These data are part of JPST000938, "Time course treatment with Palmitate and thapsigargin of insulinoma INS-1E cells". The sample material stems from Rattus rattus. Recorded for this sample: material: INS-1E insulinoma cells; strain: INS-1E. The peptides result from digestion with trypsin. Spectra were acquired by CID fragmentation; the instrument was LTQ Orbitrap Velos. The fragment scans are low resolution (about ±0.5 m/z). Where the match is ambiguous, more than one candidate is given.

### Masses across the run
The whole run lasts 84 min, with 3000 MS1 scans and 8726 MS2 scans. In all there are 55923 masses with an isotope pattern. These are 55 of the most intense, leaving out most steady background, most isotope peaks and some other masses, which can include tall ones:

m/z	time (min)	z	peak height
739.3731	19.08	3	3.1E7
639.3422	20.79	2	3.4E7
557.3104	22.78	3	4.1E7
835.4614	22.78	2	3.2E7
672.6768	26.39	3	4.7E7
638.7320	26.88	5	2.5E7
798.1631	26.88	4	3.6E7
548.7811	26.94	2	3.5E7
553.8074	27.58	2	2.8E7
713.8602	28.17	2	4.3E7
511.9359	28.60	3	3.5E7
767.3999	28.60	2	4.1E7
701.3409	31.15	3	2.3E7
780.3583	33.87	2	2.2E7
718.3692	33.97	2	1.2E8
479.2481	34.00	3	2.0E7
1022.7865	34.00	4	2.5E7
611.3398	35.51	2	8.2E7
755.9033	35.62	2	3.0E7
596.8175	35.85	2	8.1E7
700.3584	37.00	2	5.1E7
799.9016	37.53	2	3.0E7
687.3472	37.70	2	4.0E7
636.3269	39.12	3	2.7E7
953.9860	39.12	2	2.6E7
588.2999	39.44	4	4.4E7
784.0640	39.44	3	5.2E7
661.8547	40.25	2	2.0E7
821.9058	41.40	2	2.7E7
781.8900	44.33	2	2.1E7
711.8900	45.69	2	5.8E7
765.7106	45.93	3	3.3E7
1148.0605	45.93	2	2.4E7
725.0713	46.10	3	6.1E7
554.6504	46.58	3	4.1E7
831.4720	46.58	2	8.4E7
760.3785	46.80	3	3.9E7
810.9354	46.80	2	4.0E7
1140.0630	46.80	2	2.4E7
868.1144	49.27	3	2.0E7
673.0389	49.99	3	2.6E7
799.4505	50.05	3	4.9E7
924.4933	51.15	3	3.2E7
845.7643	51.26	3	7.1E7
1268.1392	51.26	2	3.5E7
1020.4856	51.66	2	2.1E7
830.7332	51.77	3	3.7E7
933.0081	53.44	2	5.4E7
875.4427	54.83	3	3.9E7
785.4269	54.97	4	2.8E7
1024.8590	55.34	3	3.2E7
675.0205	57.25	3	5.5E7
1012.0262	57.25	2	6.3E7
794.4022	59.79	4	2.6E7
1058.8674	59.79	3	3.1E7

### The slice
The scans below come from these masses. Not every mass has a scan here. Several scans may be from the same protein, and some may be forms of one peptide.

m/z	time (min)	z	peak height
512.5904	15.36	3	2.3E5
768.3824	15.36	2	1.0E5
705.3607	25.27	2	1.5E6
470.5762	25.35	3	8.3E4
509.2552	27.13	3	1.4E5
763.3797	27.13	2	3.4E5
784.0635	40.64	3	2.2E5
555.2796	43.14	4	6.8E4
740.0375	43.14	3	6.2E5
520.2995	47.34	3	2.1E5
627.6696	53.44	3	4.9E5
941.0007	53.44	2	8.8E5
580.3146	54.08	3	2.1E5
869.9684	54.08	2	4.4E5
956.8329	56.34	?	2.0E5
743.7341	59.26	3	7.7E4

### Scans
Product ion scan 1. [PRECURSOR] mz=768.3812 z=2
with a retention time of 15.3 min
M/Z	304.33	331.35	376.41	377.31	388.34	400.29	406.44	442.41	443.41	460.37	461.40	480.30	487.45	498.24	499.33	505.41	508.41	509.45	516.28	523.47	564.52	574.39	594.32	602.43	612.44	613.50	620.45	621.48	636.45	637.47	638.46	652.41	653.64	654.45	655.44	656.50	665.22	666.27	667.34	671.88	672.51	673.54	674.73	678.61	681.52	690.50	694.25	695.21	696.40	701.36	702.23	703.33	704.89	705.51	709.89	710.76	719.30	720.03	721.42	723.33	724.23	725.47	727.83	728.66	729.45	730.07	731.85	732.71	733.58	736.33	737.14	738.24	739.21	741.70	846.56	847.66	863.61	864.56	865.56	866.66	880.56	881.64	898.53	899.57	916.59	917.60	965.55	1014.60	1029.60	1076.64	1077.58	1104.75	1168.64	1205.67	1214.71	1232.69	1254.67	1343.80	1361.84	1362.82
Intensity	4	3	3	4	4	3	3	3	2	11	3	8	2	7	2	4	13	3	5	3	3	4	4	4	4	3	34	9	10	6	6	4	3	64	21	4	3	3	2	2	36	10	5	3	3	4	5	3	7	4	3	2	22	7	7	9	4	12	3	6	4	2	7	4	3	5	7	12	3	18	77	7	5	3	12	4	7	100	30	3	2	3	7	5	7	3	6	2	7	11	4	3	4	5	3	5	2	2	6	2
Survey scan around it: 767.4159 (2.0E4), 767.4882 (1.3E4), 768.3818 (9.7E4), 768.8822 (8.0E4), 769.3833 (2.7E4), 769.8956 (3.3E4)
First choice: [+304.2054]-TVDEDPDERR
Est. probability: 99%
Protein: Cyclic AMP-dependent transcription factor ATF-7 (Atf7, A0A8I5ZZM2, Rattus norvegicus)
Fragment ions:
331.35	y2
406.44	b1
442.41	y3-H2O
460.37	y3
461.40	y3 13C
487.45	b2-H2O
505.41	b2
602.43	b3-H2O
620.45	b3
621.48	b3 13C
654.45	y5-H2O
672.51	y5
673.54	y5 13C
721.42	a4
846.56	b5-H2O
847.66	b5-H2O 13C
864.56	b5
865.56	b5 13C
898.53	y7-H2O
916.59	y7
917.60	y7 13C
1076.64	b7
1077.58	b7 13C
1205.67	b8
1343.80	b9-H2O
1361.84	b9
1362.82	b9 13C

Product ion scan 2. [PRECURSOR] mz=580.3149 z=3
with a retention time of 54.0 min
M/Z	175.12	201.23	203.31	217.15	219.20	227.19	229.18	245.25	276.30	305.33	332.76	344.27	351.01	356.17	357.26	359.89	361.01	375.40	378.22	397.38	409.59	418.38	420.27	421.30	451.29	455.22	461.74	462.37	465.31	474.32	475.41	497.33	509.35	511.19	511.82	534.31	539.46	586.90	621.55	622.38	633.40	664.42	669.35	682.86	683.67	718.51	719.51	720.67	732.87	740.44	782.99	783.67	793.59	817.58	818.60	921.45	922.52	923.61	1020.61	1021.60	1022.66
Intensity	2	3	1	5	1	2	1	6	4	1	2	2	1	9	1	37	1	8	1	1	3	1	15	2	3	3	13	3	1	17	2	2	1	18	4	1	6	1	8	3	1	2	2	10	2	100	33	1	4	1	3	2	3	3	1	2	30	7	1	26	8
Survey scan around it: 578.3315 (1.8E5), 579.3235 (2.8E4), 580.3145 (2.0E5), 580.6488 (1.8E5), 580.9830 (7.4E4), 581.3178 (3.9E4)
First choice: [+304.2054]-DFPEEVPFVVTR
Est. probability: 99%
Protein: Gem-interacting protein (Gmip, D3ZA46, Rattus norvegicus)
Fragment ions:
175.12	y1
276.30	y2
359.89	y6^2+
375.40	y3
409.59	y7^2+
420.27	b1
421.30	b1 13C
461.74	b5^2+
474.32	y4
475.41	y4 13C
511.19	b6^2+
539.46	a2
621.55	y5
622.38	y5 13C
682.86	b9^2+
718.51	y6
719.51	y6 13C
782.99	b11^2+
793.59	b4
817.58	y7
818.60	y7 13C
922.52	b5
923.61	b5 13C
1021.60	b6
1022.66	b6 13C

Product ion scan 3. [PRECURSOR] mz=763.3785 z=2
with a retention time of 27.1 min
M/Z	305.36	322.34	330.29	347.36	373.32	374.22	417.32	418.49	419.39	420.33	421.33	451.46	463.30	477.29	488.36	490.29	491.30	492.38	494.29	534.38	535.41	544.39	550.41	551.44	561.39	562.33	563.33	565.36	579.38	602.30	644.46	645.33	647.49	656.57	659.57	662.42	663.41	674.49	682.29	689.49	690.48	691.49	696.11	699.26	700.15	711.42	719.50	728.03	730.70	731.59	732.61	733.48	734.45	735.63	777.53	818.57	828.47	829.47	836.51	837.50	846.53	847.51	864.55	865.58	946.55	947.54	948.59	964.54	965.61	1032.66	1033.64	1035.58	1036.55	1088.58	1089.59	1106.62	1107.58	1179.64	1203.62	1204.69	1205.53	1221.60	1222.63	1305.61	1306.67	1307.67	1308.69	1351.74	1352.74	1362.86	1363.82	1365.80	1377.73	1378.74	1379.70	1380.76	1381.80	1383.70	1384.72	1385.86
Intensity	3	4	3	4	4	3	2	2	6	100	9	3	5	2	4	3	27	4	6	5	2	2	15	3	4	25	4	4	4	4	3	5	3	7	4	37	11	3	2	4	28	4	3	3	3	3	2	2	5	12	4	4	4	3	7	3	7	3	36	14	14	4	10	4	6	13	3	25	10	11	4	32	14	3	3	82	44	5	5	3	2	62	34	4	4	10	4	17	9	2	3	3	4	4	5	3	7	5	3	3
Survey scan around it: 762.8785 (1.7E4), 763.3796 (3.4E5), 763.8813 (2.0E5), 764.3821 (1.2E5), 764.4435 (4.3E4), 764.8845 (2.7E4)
First choice: [+304.2054]-DAAQSSPAFGDR
Est. probability: 99%
Protein: Delta-aminolevulinic acid dehydratase (Alad, P06214, Rattus norvegicus)
Fragment ions:
330.29	y3-NH3
347.36	y3
420.33	b1
421.33	b1 13C
463.30	a2
477.29	y4-NH3
491.30	b2
492.38	b2 13C
494.29	y4
534.38	a3
544.39	b3-H2O
562.33	b3
563.33	b3 13C
565.36	y5
644.46	y6-H2O
662.42	y6
663.41	y6 13C
690.48	b4
691.49	b4 13C
777.53	b5
818.57	y8-H2O
836.51	y8
837.50	y8 13C
846.53	b6-H2O
864.55	b6
865.58	b6 13C
946.55	y9-H2O
947.54	y9-NH3
948.59	y9-NH3 13C
964.54	y9
965.61	y9 13C
1032.66	b8
1033.64	b8 13C
1035.58	y10
1036.55	y10 13C
1088.58	y11-H2O
1089.59	y11-NH3
1106.62	y11
1107.58	y11 13C
1179.64	b9
1351.74	b11
1352.74	b11 13C

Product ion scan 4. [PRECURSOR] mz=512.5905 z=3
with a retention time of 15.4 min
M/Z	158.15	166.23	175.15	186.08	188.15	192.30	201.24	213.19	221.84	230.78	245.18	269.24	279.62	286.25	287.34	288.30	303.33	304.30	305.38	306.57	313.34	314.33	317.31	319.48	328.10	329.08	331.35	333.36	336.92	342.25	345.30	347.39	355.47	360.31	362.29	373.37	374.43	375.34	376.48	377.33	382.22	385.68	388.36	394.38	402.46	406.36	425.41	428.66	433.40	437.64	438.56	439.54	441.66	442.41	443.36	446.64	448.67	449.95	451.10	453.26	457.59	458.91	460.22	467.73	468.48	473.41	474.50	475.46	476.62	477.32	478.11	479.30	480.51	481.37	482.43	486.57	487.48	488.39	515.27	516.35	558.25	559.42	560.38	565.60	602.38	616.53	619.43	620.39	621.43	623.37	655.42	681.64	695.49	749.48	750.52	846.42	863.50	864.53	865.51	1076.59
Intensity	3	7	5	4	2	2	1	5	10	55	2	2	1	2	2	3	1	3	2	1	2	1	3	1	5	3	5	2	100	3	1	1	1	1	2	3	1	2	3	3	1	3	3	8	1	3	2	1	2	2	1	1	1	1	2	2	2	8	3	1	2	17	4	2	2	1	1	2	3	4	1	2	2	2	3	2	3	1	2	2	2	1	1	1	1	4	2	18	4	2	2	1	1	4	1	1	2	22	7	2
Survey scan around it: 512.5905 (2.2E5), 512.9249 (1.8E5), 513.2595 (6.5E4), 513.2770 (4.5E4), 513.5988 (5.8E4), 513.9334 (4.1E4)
The same neutral mass as scan 1, at another charge and at about the same time. Recurring here: that scan's b1, b3, b5, y2 and y3.
First choice: [+304.2054]-TVDEDPDERR
Est. probability: 99%
Protein: Cyclic AMP-dependent transcription factor ATF-7 (Atf7, A0A8I5ZZM2, Rattus norvegicus)
Fragment ions:
158.15	y1-NH3
166.23	y2^2+
175.15	y1
221.84	y3-H2O^2+
230.78	y3^2+
288.30	y4^2+
331.35	y2
336.92	y5^2+
394.38	y6^2+
406.36	b1
443.36	y3-NH3
449.95	y7-H2O^2+
458.91	y7^2+
460.22	y3
477.32	a2
620.39	b3
621.43	b3 13C
749.48	b4
750.52	b4 13C
864.53	b5
865.51	b5 13C

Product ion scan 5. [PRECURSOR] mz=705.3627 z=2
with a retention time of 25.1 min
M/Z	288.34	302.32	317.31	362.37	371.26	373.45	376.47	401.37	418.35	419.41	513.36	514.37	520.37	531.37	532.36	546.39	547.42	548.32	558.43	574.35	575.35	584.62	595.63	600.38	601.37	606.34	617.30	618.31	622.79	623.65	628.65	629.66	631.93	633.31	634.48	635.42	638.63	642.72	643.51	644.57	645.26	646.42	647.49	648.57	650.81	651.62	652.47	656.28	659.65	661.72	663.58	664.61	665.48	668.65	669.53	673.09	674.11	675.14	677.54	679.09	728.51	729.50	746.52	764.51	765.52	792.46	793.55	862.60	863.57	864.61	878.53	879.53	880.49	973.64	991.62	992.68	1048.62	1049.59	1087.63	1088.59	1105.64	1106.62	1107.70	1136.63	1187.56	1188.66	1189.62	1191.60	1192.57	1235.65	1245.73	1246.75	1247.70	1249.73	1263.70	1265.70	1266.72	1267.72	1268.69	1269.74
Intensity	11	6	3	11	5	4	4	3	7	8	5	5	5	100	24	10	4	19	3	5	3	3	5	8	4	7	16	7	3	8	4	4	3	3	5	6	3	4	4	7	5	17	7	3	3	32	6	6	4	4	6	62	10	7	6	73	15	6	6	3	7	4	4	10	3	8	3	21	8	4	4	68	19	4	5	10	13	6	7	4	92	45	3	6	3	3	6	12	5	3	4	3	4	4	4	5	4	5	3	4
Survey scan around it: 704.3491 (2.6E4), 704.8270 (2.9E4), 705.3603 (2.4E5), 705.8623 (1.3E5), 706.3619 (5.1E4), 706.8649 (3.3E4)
First choice: [+304.2054]-GGESEDISGVR
Est. probability: 99%
Protein: Acyl-CoA-binding domain-containing protein 5 (Acbd5, A0FKI7, Rattus norvegicus)
Fragment ions:
362.37	b1
418.35	y4
419.41	b2
520.37	a3
531.37	y5
532.36	y5 13C
548.32	b3
617.30	b4-H2O
618.31	b4-H2O 13C
635.42	b4
646.42	y6
647.49	y6 13C
746.52	b5-H2O
764.51	b5
765.52	b5 13C
862.60	y8
863.57	y8 13C
879.53	b6
880.49	b6 13C
973.64	y9-H2O
991.62	y9
992.68	b7
1048.62	y10
1049.59	y10 13C
1136.63	b9
1235.65	b10

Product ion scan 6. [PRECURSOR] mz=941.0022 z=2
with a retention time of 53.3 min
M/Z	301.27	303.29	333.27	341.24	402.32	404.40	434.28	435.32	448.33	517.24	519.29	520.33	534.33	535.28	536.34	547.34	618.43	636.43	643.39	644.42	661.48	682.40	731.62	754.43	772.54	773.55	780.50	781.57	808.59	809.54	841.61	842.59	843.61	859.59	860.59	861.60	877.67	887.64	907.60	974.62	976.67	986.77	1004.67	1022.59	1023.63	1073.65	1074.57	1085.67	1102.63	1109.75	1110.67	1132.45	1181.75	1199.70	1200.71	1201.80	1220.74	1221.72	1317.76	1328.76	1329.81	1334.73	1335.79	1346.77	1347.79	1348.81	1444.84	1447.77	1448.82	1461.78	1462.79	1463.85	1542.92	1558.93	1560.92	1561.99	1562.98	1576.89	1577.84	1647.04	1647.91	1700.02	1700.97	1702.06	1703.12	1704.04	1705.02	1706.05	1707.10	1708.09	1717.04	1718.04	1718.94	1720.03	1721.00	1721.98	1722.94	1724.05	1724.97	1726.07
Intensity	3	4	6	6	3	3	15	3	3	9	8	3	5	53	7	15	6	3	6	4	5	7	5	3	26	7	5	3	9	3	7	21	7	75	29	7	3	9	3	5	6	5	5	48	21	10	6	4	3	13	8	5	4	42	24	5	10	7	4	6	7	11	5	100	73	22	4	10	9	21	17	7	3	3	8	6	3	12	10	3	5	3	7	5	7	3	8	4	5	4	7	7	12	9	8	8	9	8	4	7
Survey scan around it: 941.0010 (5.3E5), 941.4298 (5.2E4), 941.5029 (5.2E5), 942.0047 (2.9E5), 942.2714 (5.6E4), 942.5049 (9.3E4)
First choice: [+304.2054]-ELNFSVDEINQIR
Est. probability: 90%
Protein: Ankyrin-3 (Ank3, O70511, Rattus norvegicus)
Fragment ions:
434.28	b1
435.32	b1 13C
547.34	b2
661.48	b3
754.43	y6-H2O
772.54	y6
773.55	y6 13C
780.50	a4
808.59	b4
809.54	b4 13C
877.67	b5-H2O
887.64	y7
976.67	b6-H2O
1073.65	y9
1074.57	y9 13C
1109.75	b7
1110.67	b7 13C
1220.74	y10
1317.76	y11-NH3
1334.73	y11
1335.79	y11 13C
1447.77	y12
1576.89	b11-NH3
1577.84	b11-NH3 13C
1707.10	b12
1708.09	b12 13C

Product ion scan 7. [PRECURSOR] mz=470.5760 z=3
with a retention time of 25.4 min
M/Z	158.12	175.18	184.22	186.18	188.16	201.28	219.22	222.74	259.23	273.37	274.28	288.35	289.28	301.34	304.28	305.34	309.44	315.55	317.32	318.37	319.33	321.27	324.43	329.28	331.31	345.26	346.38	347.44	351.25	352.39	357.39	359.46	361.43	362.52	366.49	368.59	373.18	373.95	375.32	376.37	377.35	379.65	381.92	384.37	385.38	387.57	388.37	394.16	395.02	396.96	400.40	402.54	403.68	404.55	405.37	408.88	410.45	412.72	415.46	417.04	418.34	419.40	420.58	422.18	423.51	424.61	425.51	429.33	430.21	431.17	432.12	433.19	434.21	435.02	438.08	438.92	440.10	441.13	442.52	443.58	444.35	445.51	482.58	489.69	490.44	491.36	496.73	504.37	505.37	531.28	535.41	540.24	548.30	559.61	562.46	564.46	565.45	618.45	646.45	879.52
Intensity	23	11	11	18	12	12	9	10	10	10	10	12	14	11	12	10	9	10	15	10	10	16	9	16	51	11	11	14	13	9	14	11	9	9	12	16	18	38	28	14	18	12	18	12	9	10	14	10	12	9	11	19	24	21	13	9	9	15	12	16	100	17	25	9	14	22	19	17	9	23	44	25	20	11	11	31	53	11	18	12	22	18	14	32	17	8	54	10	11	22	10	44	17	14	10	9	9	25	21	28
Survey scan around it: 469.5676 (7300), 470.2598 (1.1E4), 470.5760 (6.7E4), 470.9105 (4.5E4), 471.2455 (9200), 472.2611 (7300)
Same neutral mass as scan 5, at another charge and at about the same time. The peaks in common include scan 5's b3, b6, y4 and y6.
First choice: [+304.2054]-GGESEDISGVR
Est. probability: 99%
Protein: Acyl-CoA-binding domain-containing protein 5 (Acbd5, A0FKI7, Rattus norvegicus)
Fragment ions:
175.18	y1
274.28	y2
331.31	y3
373.95	b5-H2O^2+
388.37	y7^2+
418.34	y4
432.12	y8^2+
440.10	b6^2+
496.73	b7^2+ or y9^2+
540.24	b8^2+
548.30	b3
646.45	y6
879.52	b6

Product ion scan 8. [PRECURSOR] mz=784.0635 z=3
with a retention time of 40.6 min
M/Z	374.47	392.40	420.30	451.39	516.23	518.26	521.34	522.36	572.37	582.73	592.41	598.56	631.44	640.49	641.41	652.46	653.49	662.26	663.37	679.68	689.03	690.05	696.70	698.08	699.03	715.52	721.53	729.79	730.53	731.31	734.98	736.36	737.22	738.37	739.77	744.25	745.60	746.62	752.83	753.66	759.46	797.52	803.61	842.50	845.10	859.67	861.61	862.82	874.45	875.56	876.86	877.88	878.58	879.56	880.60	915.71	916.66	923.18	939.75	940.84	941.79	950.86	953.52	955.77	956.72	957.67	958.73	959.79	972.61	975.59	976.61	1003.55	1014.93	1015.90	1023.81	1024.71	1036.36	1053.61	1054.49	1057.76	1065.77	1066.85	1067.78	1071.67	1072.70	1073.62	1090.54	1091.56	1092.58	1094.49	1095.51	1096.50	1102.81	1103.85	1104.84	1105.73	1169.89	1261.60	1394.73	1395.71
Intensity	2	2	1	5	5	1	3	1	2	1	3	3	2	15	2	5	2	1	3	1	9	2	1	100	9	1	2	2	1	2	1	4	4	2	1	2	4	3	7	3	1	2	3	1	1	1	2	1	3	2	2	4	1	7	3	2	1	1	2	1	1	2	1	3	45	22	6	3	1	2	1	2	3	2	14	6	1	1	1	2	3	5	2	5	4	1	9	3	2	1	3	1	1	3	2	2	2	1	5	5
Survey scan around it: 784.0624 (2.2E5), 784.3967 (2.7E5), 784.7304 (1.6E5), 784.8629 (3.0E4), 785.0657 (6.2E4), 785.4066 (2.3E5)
First choice: [+304.2054]-SEAATDREDDPNFFK[+304.2054]
Est. probability: 99%
Protein: Glutamate dehydrogenase 1, mitochondrial (Glud1, P10860, Rattus norvegicus)
Fragment ions:
451.39	y1
521.34	b2
522.36	b2 13C
592.41	b3
598.56	y2
640.49	b9^2+
663.37	b4
689.03	b10-H2O^2+
698.08	b10^2+
745.60	y3
803.61	b12^2+
879.56	b6
880.60	b6 13C
915.71	y13^2+
956.72	y5
957.67	y5 13C
1071.67	y6
1072.70	y6 13C
1394.73	b10
1395.71	b10 13C

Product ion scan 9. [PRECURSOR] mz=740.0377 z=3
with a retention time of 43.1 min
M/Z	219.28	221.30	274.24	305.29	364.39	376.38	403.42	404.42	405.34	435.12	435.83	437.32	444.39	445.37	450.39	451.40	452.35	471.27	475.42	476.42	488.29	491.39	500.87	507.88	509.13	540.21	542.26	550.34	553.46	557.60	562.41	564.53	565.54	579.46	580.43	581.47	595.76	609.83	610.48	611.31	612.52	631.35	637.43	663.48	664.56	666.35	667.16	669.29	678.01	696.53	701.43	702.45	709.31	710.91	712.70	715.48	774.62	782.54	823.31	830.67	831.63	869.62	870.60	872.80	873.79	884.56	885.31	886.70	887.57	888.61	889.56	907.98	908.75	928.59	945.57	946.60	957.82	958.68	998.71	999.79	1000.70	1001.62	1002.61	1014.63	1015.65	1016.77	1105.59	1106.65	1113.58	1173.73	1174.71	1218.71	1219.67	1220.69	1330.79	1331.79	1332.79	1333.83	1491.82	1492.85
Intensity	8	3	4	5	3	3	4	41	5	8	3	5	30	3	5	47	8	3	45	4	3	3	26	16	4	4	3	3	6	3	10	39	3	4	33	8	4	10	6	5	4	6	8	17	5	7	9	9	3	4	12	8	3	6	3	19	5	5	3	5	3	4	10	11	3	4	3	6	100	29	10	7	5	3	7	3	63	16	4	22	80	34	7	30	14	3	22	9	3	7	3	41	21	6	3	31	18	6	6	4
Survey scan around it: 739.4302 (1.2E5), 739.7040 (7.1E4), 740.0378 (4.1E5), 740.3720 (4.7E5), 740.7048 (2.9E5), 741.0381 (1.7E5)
First choice: [+304.2054]-VAPEEDC[+57.0215]IIC[+57.0215]M[+15.9949]EK[+304.2054]
Est. probability: 99%
Protein: E3 ubiquitin-protein ligase (Dtx2, A6J094, Rattus norvegicus)
Fragment ions:
376.38	a1
404.42	b1
405.34	b1 13C
444.39	y4^2+
451.40	y1
452.35	y1 13C
475.42	b2
476.42	b2 13C
500.87	y5^2+
553.46	b7^2+
557.60	y6^2+
562.41	y2-H2O
580.43	y2
581.47	y2 13C
609.83	b8^2+
637.43	y7^2+
701.43	b4
830.67	b5
831.63	b5 13C
872.80	y11^2+
884.56	b12^2+
887.57	y4
888.61	y4 13C
907.98	y12^2+
945.57	b6
946.60	b6 13C
1000.70	y5
1001.62	y5 13C
1105.59	b7
1106.65	b7 13C
1218.71	b8
1219.67	b8 13C
1331.79	b9
1332.79	b9 13C
1491.82	b10
1492.85	b10 13C

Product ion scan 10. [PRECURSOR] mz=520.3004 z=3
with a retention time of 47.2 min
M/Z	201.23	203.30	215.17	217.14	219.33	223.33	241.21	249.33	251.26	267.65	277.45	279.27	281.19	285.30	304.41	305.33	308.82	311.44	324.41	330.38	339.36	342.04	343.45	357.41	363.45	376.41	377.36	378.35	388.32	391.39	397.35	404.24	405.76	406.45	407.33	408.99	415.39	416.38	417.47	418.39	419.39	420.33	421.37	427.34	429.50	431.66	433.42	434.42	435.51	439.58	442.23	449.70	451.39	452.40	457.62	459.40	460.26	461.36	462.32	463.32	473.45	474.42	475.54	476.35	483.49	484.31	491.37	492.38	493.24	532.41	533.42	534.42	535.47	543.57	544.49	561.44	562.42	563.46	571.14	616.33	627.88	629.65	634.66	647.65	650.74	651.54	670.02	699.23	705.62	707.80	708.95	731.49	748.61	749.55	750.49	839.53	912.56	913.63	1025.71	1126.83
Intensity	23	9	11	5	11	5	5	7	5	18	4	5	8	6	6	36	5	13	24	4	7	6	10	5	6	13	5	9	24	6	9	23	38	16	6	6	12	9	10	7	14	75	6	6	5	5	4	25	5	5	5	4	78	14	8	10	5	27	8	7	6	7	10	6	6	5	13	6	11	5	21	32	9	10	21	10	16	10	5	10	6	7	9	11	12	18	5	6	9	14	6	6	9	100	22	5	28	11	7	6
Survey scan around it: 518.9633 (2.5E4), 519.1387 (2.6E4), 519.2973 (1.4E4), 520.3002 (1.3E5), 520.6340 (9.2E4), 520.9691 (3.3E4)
First choice: no reliable match

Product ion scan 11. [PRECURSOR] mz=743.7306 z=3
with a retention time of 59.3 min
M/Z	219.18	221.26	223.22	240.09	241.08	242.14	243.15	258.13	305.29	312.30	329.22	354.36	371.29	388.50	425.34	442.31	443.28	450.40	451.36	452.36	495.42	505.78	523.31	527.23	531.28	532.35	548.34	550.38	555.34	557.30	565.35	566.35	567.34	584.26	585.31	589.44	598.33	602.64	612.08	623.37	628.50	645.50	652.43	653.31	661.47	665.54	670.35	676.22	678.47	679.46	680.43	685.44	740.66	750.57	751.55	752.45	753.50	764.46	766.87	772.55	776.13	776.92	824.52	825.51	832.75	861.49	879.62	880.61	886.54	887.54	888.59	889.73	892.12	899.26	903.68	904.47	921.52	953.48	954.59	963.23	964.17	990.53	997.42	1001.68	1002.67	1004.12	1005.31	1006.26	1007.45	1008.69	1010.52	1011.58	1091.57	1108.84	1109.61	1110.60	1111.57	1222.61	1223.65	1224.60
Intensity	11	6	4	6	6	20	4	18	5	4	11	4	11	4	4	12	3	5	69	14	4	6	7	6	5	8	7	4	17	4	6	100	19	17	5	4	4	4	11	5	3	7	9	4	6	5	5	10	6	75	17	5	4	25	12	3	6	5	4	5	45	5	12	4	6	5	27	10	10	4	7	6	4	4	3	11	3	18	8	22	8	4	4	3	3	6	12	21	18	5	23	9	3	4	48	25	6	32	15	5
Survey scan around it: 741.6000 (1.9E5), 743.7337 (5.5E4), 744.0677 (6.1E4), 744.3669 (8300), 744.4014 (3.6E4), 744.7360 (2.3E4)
First choice: [+304.2054]-W[+31.9898]ETAEGVLQEALDK[+304.2054]
Est. probability: 90%
Protein: Coatomer subunit epsilon (Cope, A6KA59, Rattus norvegicus)
Fragment ions:
451.36	y1
452.36	y1 13C
523.31	b1
548.34	y2-H2O
555.34	b7^2+
566.35	y2
567.34	y2 13C
612.08	b8^2+
652.43	b2
653.31	b2 13C
661.47	y3-H2O
676.22	b9^2+
679.46	y3
680.43	y3 13C
750.57	y4
751.55	y4 13C
753.50	b3
776.13	b11^2+
824.52	b4
825.51	b4 13C
861.49	y5-H2O
879.62	y5
880.61	y5 13C
953.48	b5
954.59	b5 13C
990.53	y6-NH3
1010.52	b6
1011.58	b6 13C
1091.57	b7-H2O
1109.61	b7
1110.60	b7 13C
1222.61	b8
1223.65	b8 13C

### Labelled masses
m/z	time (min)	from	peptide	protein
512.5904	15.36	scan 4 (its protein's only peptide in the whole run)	[+304.2054]-TVDEDPDERR	Atf7 (rests on one peptide)
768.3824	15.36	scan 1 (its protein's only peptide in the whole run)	[+304.2054]-TVDEDPDERR	Atf7 (rests on one peptide)
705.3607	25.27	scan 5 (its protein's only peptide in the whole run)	[+304.2054]-GGESEDISGVR	Acbd5 (rests on one peptide)
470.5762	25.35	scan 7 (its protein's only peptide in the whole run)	[+304.2054]-GGESEDISGVR	Acbd5 (rests on one peptide)
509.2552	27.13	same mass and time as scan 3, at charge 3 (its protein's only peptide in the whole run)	[+304.2054]-DAAQSSPAFGDR	Alad (rests on one peptide)
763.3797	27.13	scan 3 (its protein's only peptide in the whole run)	[+304.2054]-DAAQSSPAFGDR	Alad (rests on one peptide)
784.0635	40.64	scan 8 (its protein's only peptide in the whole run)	[+304.2054]-SEAATDREDDPNFFK[+304.2054]	Glud1 (rests on one peptide)
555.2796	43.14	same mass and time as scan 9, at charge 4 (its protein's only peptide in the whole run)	[+304.2054]-VAPEEDC[+57.0215]IIC[+57.0215]M[+15.9949]EK[+304.2054]	Dtx2 (rests on one peptide)
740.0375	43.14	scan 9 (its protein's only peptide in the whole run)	[+304.2054]-VAPEEDC[+57.0215]IIC[+57.0215]M[+15.9949]EK[+304.2054]	Dtx2 (rests on one peptide)
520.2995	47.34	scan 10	no label	-
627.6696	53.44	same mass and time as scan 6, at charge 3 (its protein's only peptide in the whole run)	[+304.2054]-ELNFSVDEINQIR	Ank3 (rests on one peptide)
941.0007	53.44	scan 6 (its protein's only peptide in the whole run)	[+304.2054]-ELNFSVDEINQIR	Ank3 (rests on one peptide)
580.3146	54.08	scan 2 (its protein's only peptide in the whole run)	[+304.2054]-DFPEEVPFVVTR	Gmip (rests on one peptide)
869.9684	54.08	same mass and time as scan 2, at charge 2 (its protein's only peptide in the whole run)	[+304.2054]-DFPEEVPFVVTR	Gmip (rests on one peptide)
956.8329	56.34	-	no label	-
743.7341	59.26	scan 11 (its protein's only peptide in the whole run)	[+304.2054]-W[+31.9898]ETAEGVLQEALDK[+304.2054]	Cope (rests on one peptide)